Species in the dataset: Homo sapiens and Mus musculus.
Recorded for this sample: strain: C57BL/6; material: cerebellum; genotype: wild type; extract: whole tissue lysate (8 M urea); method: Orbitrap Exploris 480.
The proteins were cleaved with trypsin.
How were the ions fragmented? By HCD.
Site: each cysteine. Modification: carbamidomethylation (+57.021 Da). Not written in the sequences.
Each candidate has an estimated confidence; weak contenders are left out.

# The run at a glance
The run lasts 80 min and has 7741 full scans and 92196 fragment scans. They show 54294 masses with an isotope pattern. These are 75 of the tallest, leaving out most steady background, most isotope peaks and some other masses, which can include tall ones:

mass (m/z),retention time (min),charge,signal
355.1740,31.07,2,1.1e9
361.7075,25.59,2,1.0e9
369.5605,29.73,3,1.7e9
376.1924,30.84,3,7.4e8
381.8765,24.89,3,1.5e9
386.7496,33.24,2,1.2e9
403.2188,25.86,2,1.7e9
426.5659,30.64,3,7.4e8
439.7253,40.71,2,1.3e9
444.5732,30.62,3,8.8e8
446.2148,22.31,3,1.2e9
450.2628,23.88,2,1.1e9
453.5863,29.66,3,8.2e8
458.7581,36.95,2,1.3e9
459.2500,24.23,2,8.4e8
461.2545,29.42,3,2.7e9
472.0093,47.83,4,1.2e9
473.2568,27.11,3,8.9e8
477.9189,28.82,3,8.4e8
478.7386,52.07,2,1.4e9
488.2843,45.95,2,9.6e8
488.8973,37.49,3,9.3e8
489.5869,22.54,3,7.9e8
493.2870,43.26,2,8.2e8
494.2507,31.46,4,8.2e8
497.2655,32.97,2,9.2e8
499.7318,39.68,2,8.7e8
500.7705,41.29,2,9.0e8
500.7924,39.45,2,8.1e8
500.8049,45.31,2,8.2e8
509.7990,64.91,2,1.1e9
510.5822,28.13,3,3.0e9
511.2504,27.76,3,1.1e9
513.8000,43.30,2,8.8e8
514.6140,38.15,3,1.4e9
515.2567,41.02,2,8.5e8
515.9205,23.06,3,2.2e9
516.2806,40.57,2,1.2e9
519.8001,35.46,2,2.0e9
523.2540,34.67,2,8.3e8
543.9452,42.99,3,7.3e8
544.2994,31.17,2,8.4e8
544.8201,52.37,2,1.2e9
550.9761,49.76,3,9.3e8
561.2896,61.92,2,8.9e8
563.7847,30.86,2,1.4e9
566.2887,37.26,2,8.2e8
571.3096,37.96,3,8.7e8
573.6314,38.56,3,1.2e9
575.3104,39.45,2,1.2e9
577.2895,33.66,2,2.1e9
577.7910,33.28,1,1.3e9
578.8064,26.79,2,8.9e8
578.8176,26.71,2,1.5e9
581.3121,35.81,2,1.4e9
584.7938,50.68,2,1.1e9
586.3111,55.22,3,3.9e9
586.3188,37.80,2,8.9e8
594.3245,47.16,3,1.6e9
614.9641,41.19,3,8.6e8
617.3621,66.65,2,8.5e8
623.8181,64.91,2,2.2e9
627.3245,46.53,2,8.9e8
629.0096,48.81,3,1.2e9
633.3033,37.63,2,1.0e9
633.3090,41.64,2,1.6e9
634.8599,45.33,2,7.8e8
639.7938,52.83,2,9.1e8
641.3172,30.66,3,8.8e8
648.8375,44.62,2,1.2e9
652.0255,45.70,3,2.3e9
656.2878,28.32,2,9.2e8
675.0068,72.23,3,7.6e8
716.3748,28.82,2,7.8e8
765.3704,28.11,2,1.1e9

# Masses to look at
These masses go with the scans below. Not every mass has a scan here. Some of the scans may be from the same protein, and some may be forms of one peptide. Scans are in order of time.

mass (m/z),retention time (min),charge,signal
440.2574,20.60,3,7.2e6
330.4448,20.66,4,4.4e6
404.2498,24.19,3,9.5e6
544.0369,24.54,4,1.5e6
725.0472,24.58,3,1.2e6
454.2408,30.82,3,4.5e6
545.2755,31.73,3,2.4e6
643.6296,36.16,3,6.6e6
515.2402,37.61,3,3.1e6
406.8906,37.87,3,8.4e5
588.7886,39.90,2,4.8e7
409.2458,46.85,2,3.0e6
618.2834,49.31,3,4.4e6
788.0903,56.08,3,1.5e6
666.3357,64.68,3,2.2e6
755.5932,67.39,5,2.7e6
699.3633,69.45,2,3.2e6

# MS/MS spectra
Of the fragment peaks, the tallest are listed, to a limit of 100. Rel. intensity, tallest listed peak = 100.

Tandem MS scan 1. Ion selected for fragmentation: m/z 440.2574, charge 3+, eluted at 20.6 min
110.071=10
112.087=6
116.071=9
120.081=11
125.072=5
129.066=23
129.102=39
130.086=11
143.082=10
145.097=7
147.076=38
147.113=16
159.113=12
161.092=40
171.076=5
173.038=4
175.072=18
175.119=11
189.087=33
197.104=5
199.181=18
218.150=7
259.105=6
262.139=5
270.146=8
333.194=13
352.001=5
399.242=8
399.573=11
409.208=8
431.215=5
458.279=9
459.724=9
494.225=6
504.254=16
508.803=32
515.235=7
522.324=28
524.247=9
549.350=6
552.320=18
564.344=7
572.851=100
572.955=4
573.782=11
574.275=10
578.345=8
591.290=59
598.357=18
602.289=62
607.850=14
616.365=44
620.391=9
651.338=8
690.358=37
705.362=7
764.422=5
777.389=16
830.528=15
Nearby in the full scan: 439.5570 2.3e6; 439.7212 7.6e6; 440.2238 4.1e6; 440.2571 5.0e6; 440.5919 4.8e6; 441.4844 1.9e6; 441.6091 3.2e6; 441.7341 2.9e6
Peptide matches:
* SSTGRPIAFVRK | 0.99
Explained peaks: 147.113 = y1; 549.350 = y4; 620.391 = y5; 830.528 = y7; 522.324 = y9^2+; 572.851 = y10^2+; 616.365 = y11^2+; 175.072 = b2; 129.102 = y1-H2O; 130.086 = y1-NH3; 564.344 = y10-NH3^2+; 607.850 = y11-NH3^2+; 147.076 = a2; 112.087 = R-NH3 immonium; 120.081 = F immonium

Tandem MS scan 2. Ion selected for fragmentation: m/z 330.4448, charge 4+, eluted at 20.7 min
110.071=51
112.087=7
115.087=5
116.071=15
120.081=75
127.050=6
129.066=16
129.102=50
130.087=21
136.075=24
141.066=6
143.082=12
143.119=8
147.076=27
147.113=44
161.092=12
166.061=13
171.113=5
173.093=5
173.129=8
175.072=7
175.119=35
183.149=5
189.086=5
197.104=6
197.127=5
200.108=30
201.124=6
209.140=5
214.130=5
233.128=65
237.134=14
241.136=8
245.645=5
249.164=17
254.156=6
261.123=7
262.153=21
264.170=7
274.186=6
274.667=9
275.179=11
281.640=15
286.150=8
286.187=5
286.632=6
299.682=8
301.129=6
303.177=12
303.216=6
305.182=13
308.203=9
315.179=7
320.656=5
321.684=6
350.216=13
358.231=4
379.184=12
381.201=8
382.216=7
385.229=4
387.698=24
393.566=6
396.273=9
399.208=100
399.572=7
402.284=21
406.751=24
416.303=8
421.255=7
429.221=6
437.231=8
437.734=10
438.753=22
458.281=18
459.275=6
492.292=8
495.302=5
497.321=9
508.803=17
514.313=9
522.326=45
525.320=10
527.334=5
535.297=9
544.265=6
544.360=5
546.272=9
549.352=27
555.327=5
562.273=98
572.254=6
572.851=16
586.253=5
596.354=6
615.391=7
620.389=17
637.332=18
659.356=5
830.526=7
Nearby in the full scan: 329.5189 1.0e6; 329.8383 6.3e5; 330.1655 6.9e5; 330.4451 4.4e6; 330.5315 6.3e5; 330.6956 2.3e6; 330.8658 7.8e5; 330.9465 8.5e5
The same neutral mass as scan 1, in a different charge state and at about the same time. Shared peaks include scan 1's b2, y1, y4, y5, y7, y9^2+ and y10^2+.
Peptide matches:
* SSTGRPIAFVRK | 0.99
Explained peaks: 147.113 = y1; 303.216 = y2; 402.284 = y3; 549.352 = y4; 275.179 = y4^2+; 620.389 = y5; 830.526 = y7; 522.326 = y9^2+; 572.851 = y10^2+; 175.072 = b2; 129.102 = y1-H2O; 130.087 = y1-NH3; 286.187 = y2-NH3; 147.076 = a2; 315.179 = internal-TGR; 112.087 = R-NH3 immonium; 120.081 = F immonium

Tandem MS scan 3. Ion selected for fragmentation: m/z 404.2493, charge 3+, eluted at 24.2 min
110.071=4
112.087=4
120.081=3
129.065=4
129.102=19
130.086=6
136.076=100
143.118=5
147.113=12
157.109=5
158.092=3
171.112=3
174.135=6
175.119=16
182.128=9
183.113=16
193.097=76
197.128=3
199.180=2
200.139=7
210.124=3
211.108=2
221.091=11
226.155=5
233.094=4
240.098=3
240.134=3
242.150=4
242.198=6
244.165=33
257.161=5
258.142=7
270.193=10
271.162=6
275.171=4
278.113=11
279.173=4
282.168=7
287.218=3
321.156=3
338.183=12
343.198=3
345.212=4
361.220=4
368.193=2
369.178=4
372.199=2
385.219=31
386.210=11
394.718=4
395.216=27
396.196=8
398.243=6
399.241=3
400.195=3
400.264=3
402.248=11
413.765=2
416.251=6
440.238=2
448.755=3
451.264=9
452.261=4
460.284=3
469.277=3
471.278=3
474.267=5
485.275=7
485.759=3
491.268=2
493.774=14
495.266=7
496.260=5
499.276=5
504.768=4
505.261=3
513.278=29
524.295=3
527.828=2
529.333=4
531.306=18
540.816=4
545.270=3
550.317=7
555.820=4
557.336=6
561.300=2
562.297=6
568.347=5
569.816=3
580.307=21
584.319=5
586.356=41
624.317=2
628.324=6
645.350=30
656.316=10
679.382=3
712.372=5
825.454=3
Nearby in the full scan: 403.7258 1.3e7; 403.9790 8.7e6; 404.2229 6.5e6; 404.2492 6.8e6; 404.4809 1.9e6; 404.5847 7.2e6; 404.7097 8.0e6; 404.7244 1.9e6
Peptide matches:
* IRDRLPVSVR | 0.90
Explained peaks: 175.119 = y1; 361.220 = y3; 460.284 = y4; 557.336 = y5; 279.173 = y5^2+; 413.765 = y7^2+; 471.278 = y8^2+; 270.193 = b2; 385.219 = b3; 271.162 = b4^2+; 469.277 = b8^2+; 157.109 = y1-H2O; 158.092 = y1-NH3; 257.161 = y2-NH3; 540.816 = y9-NH3^2+; 368.193 = b3-NH3; 524.295 = b4-NH3; 242.198 = a2; 398.243 = prec-H2O^3+; 112.087 = R-NH3 immonium
Further peaks fit a co-eluting peptide: GYGIATPK [z=2] - 147.113 = y1; 221.091 = b2; 244.165 = y2; 278.113 = b3; 345.212 = y3; 416.251 = y4; 529.333 = y5; 586.356 = y6

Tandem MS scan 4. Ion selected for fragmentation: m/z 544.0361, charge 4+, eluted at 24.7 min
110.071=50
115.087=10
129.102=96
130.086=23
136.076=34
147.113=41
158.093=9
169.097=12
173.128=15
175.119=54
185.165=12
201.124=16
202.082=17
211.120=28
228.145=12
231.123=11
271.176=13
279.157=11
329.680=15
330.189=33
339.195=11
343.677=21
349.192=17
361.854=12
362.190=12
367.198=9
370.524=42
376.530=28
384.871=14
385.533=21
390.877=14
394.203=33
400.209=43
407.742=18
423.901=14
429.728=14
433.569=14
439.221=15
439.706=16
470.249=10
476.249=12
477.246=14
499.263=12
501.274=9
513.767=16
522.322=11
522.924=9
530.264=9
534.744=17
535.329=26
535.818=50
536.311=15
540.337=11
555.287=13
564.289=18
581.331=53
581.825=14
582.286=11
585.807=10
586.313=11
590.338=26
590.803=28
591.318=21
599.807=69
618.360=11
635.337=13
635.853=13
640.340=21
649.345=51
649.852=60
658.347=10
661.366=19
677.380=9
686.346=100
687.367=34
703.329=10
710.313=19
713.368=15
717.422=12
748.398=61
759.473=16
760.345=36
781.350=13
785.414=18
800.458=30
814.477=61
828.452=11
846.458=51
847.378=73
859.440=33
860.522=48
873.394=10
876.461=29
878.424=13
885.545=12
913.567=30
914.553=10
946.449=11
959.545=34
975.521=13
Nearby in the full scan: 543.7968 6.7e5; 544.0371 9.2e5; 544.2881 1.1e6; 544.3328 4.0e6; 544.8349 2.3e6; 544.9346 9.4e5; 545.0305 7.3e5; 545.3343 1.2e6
Peptide matches:
* RTPGKHPDHTAVQSALQAMK | 0.99
Explained peaks: 147.113 = y1; 349.192 = y3; 477.246 = y4; 590.338 = y5; 661.366 = y6; 748.398 = y7; 876.461 = y8; 975.521 = y9; 677.380 = b6; 339.195 = b6^2+; 513.767 = b9^2+; 564.289 = b10^2+; 376.530 = b10^3+; 599.807 = b11^2+; 400.209 = b11^3+; 649.345 = b12^2+; 713.368 = b13^2+; 129.102 = y1-H2O; 130.086 = y1-NH3; 859.440 = y8-NH3; 429.728 = y8-H2O^2+; 522.322 = b5-H2O; 330.189 = b6-H2O^2+; 555.287 = b10-H2O^2+; 590.803 = b11-H2O^2+; 640.340 = b12-H2O^2+; 110.071 = H immonium; 649.852 = b12^2+ iso1
Further peaks fit a co-eluting peptide: TTRTPEVSGYTYEK [z=3] - 439.221 = y3; 686.346 = b6; 703.329 = y5; 760.345 = y6; 785.414 = b7; 847.378 = y7; 946.449 = y8

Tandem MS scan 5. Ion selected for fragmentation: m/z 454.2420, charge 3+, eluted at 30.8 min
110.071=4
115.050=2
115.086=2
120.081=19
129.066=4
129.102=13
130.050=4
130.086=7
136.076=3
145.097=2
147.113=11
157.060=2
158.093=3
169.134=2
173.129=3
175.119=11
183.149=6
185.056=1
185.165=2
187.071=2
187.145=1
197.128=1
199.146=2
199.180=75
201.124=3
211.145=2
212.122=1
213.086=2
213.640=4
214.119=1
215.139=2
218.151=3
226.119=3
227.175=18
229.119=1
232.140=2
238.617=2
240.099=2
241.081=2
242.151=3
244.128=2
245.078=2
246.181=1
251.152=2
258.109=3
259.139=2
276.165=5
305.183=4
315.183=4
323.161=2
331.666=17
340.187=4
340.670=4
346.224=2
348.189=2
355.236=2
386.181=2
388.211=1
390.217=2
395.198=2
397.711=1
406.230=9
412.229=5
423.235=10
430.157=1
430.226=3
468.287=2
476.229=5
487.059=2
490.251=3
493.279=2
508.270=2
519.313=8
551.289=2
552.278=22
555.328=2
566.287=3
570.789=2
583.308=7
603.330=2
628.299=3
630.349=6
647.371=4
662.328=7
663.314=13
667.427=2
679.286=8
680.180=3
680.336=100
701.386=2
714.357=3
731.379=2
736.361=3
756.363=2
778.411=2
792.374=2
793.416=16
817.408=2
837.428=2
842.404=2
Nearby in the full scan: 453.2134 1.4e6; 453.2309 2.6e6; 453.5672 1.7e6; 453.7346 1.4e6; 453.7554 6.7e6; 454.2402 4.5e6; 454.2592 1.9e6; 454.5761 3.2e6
Peptide matches:
* DKPIEMQLTSAK | 0.90
Explained peaks: 147.113 = y1; 218.151 = y2; 305.183 = y3; 406.230 = y4; 519.313 = y5; 647.371 = y6; 778.411 = y7; 244.128 = b2; 583.308 = b5; 714.357 = b6; 842.404 = b7; 129.102 = y1-H2O; 130.086 = y1-NH3; 201.124 = y2-NH3; 251.152 = y5-H2O^2+; 630.349 = y6-NH3; 315.183 = y6-H2O^2+; 226.119 = b2-H2O; 566.287 = b5-NH3

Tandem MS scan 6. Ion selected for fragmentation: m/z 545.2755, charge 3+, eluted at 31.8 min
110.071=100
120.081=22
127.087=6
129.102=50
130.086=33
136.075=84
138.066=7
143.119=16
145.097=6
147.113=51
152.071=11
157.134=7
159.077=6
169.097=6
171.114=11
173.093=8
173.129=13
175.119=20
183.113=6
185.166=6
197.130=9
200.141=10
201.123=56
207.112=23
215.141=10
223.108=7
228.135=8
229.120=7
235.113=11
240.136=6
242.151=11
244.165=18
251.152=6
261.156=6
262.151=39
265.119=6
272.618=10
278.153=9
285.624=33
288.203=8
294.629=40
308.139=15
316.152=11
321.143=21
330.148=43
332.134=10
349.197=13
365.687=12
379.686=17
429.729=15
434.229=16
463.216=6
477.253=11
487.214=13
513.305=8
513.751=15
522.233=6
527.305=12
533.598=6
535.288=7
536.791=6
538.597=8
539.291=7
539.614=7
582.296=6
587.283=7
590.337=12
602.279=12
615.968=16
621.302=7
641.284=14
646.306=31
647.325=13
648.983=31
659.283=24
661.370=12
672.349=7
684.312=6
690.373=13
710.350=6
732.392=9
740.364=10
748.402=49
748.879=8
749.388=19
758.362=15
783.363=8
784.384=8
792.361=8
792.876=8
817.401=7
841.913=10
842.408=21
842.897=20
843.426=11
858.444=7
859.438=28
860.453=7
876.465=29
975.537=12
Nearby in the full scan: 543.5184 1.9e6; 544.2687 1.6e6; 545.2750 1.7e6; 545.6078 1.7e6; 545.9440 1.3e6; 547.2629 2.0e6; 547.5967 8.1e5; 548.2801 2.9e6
Relative to scan 4, this peptide measures about 539.31 Da lighter. Shared peaks include scan 4's y1, y3, y4, y5, y6, y7, y8 and y9. Shifted by that mass, divided by the ion's charge: scan 4's b10^2+ to 294.629 (b5^2+ here), b11^2+ to 330.148 (b6^2+ here), b12^2+ to 379.686 (b7^2+ here).
Peptide matches:
* HPDHTAVQSALQAMK | 0.99
Explained peaks: 147.113 = y1; 278.153 = y2; 349.197 = y3; 477.253 = y4; 590.337 = y5; 661.370 = y6; 748.402 = y7; 876.465 = y8; 975.537 = y9; 748.879 = y14^2+; 487.214 = b4; 294.629 = b5^2+; 659.283 = b6; 330.148 = b6^2+; 758.362 = b7; 379.686 = b7^2+; 129.102 = y1-H2O; 130.086 = y1-NH3; 858.444 = y8-H2O; 859.438 = y8-NH3; 429.729 = y8-H2O^2+; 740.364 = y14-NH3^2+; 332.134 = b3-H2O; 285.624 = b5-H2O^2+; 641.284 = b6-H2O; 321.143 = b6-H2O^2+; 513.751 = b10-H2O^2+; 143.119 = internal-AV-CO; 145.097 = internal-TA-CO; 159.077 = internal-SA; 171.114 = internal-AV; 173.093 = internal-TA; 200.141 = internal-VQ-CO; 228.135 = internal-VQ; 242.151 = internal-LQ; 522.233 = internal-PDHTA; 621.302 = internal-PDHTAV; 110.071 = H immonium

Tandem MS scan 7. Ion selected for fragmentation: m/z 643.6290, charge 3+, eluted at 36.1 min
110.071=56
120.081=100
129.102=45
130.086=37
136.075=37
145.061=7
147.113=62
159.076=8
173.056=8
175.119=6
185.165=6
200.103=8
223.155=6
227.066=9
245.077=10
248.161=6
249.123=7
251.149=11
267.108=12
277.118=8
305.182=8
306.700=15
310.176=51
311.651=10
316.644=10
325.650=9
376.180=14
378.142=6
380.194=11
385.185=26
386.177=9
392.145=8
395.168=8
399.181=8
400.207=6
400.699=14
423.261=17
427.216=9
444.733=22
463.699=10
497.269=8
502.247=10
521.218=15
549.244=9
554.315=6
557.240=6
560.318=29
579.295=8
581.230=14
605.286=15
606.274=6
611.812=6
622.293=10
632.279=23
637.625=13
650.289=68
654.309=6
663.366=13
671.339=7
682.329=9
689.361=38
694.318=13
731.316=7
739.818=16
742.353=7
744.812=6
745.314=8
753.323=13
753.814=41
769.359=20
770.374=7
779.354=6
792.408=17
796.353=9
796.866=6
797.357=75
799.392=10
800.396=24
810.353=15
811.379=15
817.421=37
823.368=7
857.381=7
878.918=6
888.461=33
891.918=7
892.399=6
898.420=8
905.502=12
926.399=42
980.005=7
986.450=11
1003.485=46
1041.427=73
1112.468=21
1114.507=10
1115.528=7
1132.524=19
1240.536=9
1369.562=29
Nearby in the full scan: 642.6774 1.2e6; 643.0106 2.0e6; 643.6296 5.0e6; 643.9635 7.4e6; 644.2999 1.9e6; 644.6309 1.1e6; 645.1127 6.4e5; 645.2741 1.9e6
Peptide matches:
* DGGRYTFEDAQEHIYK | 0.99
Explained peaks: 147.113 = y1; 310.176 = y2; 423.261 = y3; 560.318 = y4; 689.361 = y5; 817.421 = y6; 888.461 = y7; 444.733 = y7^2+; 1003.485 = y8; 502.247 = y8^2+; 1132.524 = y9; 878.918 = y14^2+; 605.286 = y15^3+; 173.056 = b2; 386.177 = b4; 549.244 = b5; 650.289 = b6; 325.650 = b6^2+; 797.357 = b7; 399.181 = b7^2+; 926.399 = b8; 463.699 = b8^2+; 1041.427 = b9; 521.218 = b9^2+; 1112.468 = b10; 1240.536 = b11; 1369.562 = b12; 753.814 = b13^2+; 810.353 = b14^2+; 129.102 = y1-H2O; 130.086 = y1-NH3; 800.396 = y6-NH3; 400.207 = y6-H2O^2+; 400.699 = y6-NH3^2+; 986.450 = y8-NH3; 1114.507 = y9-H2O; 898.420 = y15-H2O^2+; 632.279 = b6-H2O; 316.644 = b6-H2O^2+; 779.354 = b7-H2O; 744.812 = b13-H2O^2+; 145.061 = a2; 622.293 = a6; 769.359 = a7; 637.625 = prec-H2O^3+; 200.103 = internal-AQ; 223.155 = internal-HI-CO; 227.066 = internal-ED-H2O; 245.077 = internal-ED; 249.123 = internal-TF; 251.149 = internal-HI; 267.108 = internal-EH; 277.118 = internal-FE; 380.194 = internal-EHI; 392.145 = internal-FED; 395.168 = internal-QEH; 110.071 = H immonium; 120.081 = F immonium; 136.075 = Y immonium; 745.314 = b13-H2O^2+ iso1

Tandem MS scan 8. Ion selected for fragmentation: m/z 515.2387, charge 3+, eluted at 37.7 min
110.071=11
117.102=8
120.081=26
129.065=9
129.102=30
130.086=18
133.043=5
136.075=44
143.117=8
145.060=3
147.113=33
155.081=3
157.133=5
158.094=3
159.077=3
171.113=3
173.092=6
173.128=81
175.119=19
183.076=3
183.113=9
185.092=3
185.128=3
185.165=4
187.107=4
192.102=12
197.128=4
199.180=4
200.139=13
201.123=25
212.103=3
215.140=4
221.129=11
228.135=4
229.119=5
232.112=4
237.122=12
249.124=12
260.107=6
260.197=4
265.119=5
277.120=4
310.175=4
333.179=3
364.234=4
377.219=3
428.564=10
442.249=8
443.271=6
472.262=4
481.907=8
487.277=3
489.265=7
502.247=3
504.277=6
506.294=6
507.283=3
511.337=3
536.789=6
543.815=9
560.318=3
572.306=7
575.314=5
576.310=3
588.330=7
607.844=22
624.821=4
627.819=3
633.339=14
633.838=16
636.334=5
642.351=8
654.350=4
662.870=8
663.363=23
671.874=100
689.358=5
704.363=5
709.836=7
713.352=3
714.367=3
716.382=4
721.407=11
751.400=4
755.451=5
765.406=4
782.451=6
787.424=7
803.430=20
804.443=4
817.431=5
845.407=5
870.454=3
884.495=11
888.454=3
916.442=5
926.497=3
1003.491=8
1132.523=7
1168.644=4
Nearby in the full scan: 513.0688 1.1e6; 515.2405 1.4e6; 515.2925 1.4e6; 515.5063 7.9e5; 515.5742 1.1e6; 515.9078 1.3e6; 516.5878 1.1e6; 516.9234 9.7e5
Relative to scan 7, this peptide measures about 385.17 Da lighter. Shared peaks include scan 7's y2, y4, y5, y6, y7, y8, y8^2+ and y9. Moved by the same mass: that scan's b6 to 265.119 (b2 here).
Peptide matches:
* YTFEDAQEHIYK | 0.99
Explained peaks: 147.113 = y1; 310.175 = y2; 560.318 = y4; 689.358 = y5; 817.431 = y6; 888.454 = y7; 1003.491 = y8; 502.247 = y8^2+; 1132.523 = y9; 265.119 = b2; 129.102 = y1-H2O; 130.086 = y1-NH3; 870.454 = y7-H2O; 237.122 = a2; 110.071 = H immonium; 120.081 = F immonium; 136.075 = Y immonium

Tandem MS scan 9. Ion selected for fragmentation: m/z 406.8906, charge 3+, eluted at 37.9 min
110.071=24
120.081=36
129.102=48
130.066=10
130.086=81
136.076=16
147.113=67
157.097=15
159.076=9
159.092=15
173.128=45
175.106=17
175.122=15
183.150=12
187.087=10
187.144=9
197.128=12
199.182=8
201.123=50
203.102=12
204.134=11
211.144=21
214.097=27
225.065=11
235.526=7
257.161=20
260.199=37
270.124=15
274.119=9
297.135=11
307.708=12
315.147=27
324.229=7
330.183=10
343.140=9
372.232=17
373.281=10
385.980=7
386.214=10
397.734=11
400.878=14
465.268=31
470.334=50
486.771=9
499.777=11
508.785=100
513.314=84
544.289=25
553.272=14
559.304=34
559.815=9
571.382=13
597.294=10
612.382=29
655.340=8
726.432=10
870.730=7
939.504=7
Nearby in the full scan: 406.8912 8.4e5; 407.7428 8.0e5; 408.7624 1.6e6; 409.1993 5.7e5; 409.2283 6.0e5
Peptide matches:
* TTSWELGRLR | 0.99
Explained peaks: 175.122 = y1; 307.708 = y5^2+; 372.232 = y6^2+; 465.268 = y7^2+; 508.785 = y8^2+; 559.304 = y9^2+; 203.102 = b2; 726.432 = y6-NH3; 499.777 = y8-H2O^2+; 175.106 = a2; 159.092 = W immonium

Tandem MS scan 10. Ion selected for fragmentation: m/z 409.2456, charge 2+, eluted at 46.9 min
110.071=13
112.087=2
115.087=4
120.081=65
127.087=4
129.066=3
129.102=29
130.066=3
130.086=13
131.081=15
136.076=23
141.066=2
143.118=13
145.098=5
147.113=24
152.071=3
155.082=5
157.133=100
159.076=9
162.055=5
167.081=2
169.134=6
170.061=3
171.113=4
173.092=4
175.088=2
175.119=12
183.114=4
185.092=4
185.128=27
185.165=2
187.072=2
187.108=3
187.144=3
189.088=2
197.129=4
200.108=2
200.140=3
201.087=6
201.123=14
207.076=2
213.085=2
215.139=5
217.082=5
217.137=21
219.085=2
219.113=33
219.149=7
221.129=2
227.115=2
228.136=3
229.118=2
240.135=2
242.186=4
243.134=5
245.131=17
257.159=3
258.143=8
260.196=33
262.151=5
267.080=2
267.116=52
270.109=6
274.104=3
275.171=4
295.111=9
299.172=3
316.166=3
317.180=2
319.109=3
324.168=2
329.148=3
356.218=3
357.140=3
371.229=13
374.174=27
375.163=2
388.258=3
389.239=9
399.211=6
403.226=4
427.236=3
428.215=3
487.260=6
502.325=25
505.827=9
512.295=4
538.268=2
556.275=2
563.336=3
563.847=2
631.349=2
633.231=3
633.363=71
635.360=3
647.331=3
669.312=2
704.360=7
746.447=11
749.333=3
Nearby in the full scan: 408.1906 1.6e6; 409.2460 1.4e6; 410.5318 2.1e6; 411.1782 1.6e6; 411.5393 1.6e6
Peptide matches:
* ALMLELK | 0.99
Explained peaks: 147.113 = y1; 260.196 = y2; 389.239 = y3; 502.325 = y4; 633.363 = y5; 746.447 = y6; 185.128 = b2; 316.166 = b3; 129.102 = y1-H2O; 130.086 = y1-NH3; 242.186 = y2-H2O; 371.229 = y3-H2O; 157.133 = a2; 356.218 = internal-LEL; 374.174 = internal-MLE; 487.260 = internal-LMLE

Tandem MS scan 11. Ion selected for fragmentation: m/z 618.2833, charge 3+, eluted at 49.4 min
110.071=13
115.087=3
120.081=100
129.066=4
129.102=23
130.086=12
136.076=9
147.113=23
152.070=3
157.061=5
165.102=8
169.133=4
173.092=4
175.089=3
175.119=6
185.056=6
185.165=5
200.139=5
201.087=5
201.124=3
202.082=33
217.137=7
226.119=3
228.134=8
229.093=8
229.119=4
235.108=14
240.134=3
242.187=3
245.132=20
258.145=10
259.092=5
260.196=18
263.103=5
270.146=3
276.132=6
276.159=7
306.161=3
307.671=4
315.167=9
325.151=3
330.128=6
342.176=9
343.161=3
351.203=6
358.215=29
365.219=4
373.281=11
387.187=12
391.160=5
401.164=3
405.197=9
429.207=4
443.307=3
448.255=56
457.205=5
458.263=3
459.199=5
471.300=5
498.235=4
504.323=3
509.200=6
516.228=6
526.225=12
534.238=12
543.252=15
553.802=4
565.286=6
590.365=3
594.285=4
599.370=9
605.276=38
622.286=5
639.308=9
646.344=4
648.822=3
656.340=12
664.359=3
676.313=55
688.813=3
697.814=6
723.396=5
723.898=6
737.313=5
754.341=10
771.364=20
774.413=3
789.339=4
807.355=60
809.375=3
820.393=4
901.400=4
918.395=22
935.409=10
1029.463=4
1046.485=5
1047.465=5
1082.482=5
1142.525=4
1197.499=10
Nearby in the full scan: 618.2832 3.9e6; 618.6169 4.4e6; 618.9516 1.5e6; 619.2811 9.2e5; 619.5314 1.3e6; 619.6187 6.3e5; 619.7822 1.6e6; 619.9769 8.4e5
Peptide matches:
* SNLNNIDFQMAAEEEK | 0.99
Explained peaks: 147.113 = y1; 276.159 = y2; 405.197 = y3; 534.238 = y4; 605.276 = y5; 676.313 = y6; 807.355 = y7; 935.409 = y8; 1082.482 = y9; 1197.499 = y10; 202.082 = b2; 315.167 = b3; 429.207 = b4; 543.252 = b5; 656.340 = b6; 771.364 = b7; 1046.485 = b9; 129.102 = y1-H2O; 130.086 = y1-NH3; 258.145 = y2-H2O; 387.187 = y3-H2O; 516.228 = y4-H2O; 789.339 = y7-H2O; 918.395 = y8-NH3; 459.199 = y8-H2O^2+; 185.056 = b2-NH3; 526.225 = b5-NH3; 639.308 = b6-NH3; 754.341 = b7-NH3; 901.400 = b8-NH3; 1029.463 = b9-NH3; 173.092 = internal-AE-CO; 200.139 = internal-NL-CO; 201.087 = internal-AE; 201.124 = internal-ID-CO; 228.134 = internal-NL; 229.093 = internal-NN; 229.119 = internal-ID; 235.108 = internal-DF-CO; 259.092 = internal-EE; 263.103 = internal-DF; 276.132 = internal-FQ; 330.128 = internal-AEE; 342.176 = internal-NLN; 343.161 = internal-NID; 391.160 = internal-DFQ; 401.164 = internal-AAEE; 457.205 = internal-NNID; 120.081 = F immonium

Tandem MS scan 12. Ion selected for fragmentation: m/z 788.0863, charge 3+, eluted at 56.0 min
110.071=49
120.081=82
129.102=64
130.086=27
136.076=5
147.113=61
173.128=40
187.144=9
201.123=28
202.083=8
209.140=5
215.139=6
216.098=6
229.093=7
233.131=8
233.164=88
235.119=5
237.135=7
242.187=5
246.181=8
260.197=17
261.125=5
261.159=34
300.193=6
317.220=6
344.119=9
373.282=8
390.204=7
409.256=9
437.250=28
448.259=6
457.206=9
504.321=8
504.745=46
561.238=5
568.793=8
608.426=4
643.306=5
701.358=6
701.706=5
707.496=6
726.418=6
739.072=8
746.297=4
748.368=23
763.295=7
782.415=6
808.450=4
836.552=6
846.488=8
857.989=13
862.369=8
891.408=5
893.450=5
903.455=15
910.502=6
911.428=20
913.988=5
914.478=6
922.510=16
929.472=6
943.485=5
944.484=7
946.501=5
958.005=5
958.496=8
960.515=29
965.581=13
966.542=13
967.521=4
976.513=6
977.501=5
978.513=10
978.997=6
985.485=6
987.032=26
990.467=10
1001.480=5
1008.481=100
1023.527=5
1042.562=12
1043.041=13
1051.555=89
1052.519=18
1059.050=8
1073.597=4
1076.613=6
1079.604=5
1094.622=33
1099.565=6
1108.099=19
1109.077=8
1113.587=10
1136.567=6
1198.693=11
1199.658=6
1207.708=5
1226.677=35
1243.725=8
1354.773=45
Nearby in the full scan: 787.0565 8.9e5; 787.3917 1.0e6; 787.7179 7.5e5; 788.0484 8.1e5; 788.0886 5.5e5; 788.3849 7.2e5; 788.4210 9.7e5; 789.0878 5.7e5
Peptide matches:
* FLEEEVRPLLKPYGNEMAVK | 0.99
Explained peaks: 147.113 = y1; 246.181 = y2; 317.220 = y3; 448.259 = y4; 748.368 = y7; 911.428 = y8; 1008.481 = y9; 504.745 = y9^2+; 1136.567 = y10; 568.793 = y10^2+; 808.450 = y14^2+; 857.989 = y15^2+; 922.510 = y16^2+; 987.032 = y17^2+; 1051.555 = y18^2+; 1108.099 = y19^2+; 261.159 = b2; 390.204 = b3; 903.455 = b7; 1113.587 = b9; 1226.677 = b10; 1354.773 = b11; 726.418 = b12^2+; 958.005 = b16^2+; 1023.527 = b17^2+; 1059.050 = b18^2+; 129.102 = y1-H2O; 130.086 = y1-NH3; 300.193 = y3-NH3; 990.467 = y9-H2O; 913.988 = y16-NH3^2+; 978.513 = y17-NH3^2+; 1043.041 = y18-NH3^2+; 1099.565 = b19-H2O^2+; 233.164 = a2; 782.415 = prec-NH3^3+; 233.131 = internal-PY-CO; 242.187 = internal-LK; 261.125 = internal-PY; 120.081 = F immonium; 136.076 = Y immonium

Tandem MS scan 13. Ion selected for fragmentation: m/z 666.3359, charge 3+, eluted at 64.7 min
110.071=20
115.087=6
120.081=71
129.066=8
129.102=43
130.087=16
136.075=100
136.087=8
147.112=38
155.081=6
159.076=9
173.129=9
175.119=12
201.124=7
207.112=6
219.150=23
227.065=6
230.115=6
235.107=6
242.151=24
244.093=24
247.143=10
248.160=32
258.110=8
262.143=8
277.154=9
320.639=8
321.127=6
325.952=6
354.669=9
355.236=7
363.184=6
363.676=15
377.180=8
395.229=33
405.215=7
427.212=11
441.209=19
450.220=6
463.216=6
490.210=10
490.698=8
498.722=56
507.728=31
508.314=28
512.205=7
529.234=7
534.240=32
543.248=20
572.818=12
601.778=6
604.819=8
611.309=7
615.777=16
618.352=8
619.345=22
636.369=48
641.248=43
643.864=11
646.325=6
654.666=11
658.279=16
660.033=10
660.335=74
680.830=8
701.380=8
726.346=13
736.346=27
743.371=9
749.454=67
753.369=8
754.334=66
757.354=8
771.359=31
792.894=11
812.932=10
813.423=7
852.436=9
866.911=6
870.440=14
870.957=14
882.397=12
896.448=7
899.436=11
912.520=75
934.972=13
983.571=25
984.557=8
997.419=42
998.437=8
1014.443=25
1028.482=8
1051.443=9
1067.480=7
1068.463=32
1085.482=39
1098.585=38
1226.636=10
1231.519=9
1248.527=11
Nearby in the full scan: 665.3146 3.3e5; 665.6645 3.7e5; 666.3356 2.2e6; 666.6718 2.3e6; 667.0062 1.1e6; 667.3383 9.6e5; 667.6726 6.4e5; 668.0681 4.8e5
Peptide matches:
* QEDREIQDAYLQLFTK | 0.99
Explained peaks: 147.112 = y1; 248.160 = y2; 395.229 = y3; 508.314 = y4; 636.369 = y5; 749.454 = y6; 912.520 = y7; 983.571 = y8; 1098.585 = y9; 1226.636 = y10; 812.932 = y13^2+; 870.440 = y14^2+; 934.972 = y15^2+; 258.110 = b2; 529.234 = b4; 658.279 = b5; 771.359 = b6; 899.436 = b7; 450.220 = b7^2+; 1014.443 = b8; 507.728 = b8^2+; 1085.482 = b9; 543.248 = b9^2+; 1248.527 = b10; 129.102 = y1-H2O; 130.087 = y1-NH3; 618.352 = y5-H2O; 619.345 = y5-NH3; 604.819 = y10-H2O^2+; 512.205 = b4-NH3; 641.248 = b5-NH3; 320.639 = b5-H2O^2+; 321.127 = b5-NH3^2+; 754.334 = b6-NH3; 377.180 = b6-H2O^2+; 882.397 = b7-NH3; 441.209 = b7-H2O^2+; 997.419 = b8-NH3; 498.722 = b8-H2O^2+; 1067.480 = b9-H2O; 1068.463 = b9-NH3; 534.240 = b9-H2O^2+; 1231.519 = b10-NH3; 615.777 = b10-H2O^2+; 736.346 = b12-H2O^2+; 792.894 = b13-H2O^2+; 866.911 = b14-NH3^2+; 230.115 = a2; 743.371 = a6; 660.335 = prec-H2O^3+; 207.112 = internal-AY-CO; 235.107 = internal-AY; 242.151 = internal-IQ; 244.093 = internal-QD; 277.154 = internal-YL; 355.236 = internal-LQL; 405.215 = internal-YLQ; 463.216 = internal-DAYL; 120.081 = F immonium; 136.075 = Y immonium

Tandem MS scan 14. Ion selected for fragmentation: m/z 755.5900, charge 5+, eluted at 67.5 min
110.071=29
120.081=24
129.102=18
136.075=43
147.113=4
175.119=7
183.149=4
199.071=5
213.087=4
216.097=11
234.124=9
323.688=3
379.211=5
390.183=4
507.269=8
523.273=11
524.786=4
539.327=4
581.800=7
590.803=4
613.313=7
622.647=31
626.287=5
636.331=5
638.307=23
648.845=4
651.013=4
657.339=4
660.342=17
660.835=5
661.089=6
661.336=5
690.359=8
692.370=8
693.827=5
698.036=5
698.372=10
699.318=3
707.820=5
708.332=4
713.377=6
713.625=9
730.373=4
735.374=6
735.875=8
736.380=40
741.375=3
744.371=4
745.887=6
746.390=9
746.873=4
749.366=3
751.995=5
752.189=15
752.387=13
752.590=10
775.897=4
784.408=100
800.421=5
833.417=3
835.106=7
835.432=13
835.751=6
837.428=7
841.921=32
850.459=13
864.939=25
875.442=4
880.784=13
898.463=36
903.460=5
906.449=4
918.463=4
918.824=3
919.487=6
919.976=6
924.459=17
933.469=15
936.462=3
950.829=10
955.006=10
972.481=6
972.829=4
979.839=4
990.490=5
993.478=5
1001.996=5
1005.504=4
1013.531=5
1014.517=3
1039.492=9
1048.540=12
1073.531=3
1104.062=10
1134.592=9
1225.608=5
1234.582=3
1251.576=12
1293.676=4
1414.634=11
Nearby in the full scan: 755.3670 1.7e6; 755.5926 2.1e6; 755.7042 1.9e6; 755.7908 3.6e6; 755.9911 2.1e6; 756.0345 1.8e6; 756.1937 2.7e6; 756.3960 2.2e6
Peptide matches:
* IRADAYFSPIHSQLEHLLDPSSFTGRAPQQVHR | 0.99
Explained peaks: 175.119 = y1; 524.786 = y9^2+; 648.845 = y11^2+; 692.370 = y12^2+; 735.875 = y13^2+; 784.408 = y14^2+; 523.273 = y14^3+; 841.921 = y15^2+; 898.463 = y16^2+; 955.006 = y17^2+; 835.106 = y22^3+; 880.784 = y23^3+; 950.829 = y25^3+; 979.839 = y26^3+; 690.359 = b6; 837.428 = b7; 924.459 = b8; 1134.592 = b10; 636.331 = b11^2+; 800.421 = b14^2+; 864.939 = b15^2+; 933.469 = b16^2+; 622.647 = b16^3+; 660.342 = b17^3+; 698.036 = b18^3+; 1104.062 = b19^2+; 736.380 = b19^3+; 775.897 = y14-NH3^2+; 833.417 = y15-NH3^2+; 906.449 = b8-H2O; 751.995 = prec-H2O^5+; 752.189 = prec-NH3^5+; 213.087 = internal-DP; 216.097 = internal-SQ; 110.071 = H immonium; 120.081 = F immonium; 136.075 = Y immonium; 698.372 = b18^3+ iso1; 752.387 = prec-NH3^5+ iso1; 752.590 = prec-NH3^5+ iso2

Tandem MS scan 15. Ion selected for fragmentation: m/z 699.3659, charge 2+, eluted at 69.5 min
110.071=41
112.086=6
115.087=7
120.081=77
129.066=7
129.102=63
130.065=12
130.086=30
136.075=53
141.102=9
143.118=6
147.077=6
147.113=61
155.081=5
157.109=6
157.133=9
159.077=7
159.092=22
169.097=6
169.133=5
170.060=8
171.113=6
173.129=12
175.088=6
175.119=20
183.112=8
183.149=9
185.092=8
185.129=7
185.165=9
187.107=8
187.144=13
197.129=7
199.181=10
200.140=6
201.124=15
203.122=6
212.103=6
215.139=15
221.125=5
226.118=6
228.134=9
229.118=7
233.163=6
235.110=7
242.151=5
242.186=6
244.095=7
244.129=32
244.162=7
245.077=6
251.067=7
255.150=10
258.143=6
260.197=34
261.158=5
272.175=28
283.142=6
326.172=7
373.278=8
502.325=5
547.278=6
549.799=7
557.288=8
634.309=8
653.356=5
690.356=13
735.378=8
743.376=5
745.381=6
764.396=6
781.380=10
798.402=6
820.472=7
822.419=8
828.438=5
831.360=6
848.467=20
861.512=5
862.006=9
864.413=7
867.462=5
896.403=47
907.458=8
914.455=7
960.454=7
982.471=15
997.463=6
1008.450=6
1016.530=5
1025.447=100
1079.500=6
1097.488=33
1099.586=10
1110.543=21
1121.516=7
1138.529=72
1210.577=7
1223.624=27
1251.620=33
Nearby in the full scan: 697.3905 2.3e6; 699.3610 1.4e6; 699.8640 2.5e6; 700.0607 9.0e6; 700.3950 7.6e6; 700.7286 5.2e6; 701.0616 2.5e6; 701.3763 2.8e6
Peptide matches:
* RWGFSFDEILK | 0.99
Explained peaks: 147.113 = y1; 260.197 = y2; 373.278 = y3; 502.325 = y4; 547.278 = b4; 634.309 = b5; 781.380 = b6; 896.403 = b7; 1025.447 = b8; 1138.529 = b9; 1251.620 = b10; 129.102 = y1-H2O; 130.086 = y1-NH3; 242.186 = y2-H2O; 1110.543 = a9; 1223.624 = a10; 690.356 = prec-H2O^2+; 112.086 = R-NH3 immonium; 120.081 = F immonium; 159.092 = W immonium

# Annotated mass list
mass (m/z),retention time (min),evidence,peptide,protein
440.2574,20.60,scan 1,SSTGRPIAFVRK,Slirp
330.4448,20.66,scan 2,SSTGRPIAFVRK,Slirp
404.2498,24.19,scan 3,IRDRLPVSVR,Aarsd1
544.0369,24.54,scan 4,RTPGKHPDHTAVQSALQAMK,Prex1
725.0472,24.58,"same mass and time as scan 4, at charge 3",RTPGKHPDHTAVQSALQAMK,Prex1
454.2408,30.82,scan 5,DKPIEMQLTSAK,Armc8 (or a close relative)
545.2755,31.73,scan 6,HPDHTAVQSALQAMK,Prex1
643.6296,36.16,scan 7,DGGRYTFEDAQEHIYK,Rgs6
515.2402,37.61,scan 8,YTFEDAQEHIYK,Rgs6 (or a close relative)
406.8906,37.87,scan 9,TTSWELGRLR,Aarsd1
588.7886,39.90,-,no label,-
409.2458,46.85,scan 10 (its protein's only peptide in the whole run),ALMLELK,Ube2r2 (rests on one peptide)
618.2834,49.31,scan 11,SNLNNIDFQMAAEEEK,Adsl
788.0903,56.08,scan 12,FLEEEVRPLLKPYGNEMAVK,Adsl
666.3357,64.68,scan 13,QEDREIQDAYLQLFTK,Prex1
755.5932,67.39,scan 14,IRADAYFSPIHSQLEHLLDPSSFTGRAPQQVHR,Adsl
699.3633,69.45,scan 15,RWGFSFDEILK,Rgs6

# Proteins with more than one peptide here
- Scans 3 and 9: 2 peptides of Alanyl-tRNA editing protein Aarsd1 (Aarsd1, Q3THG9). These scans cover residues 127-136 and 162-171 of its 412 residues.
- Scans 4, 6 and 13: 3 peptides of Phosphatidylinositol 3,4,5-trisphosphate-dependent Rac exchanger 1 protein (Prex1, Q69ZK0). These scans cover residues 207-226 and 1059-1074 of its 1650 residues.
- Scans 7, 8 and 15: 3 peptides of Regulator of G-protein signaling 6 (Rgs6, Q9Z2H2). These scans cover residues 332-342 and 416-431 of its 472 residues. 1 of the peptides could also come from a close relative.
- Scans 11, 12 and 14: 3 peptides of Adenylosuccinate lyase (Adsl, P54822). These scans cover residues 67-82 and 427-479 of its 484 residues.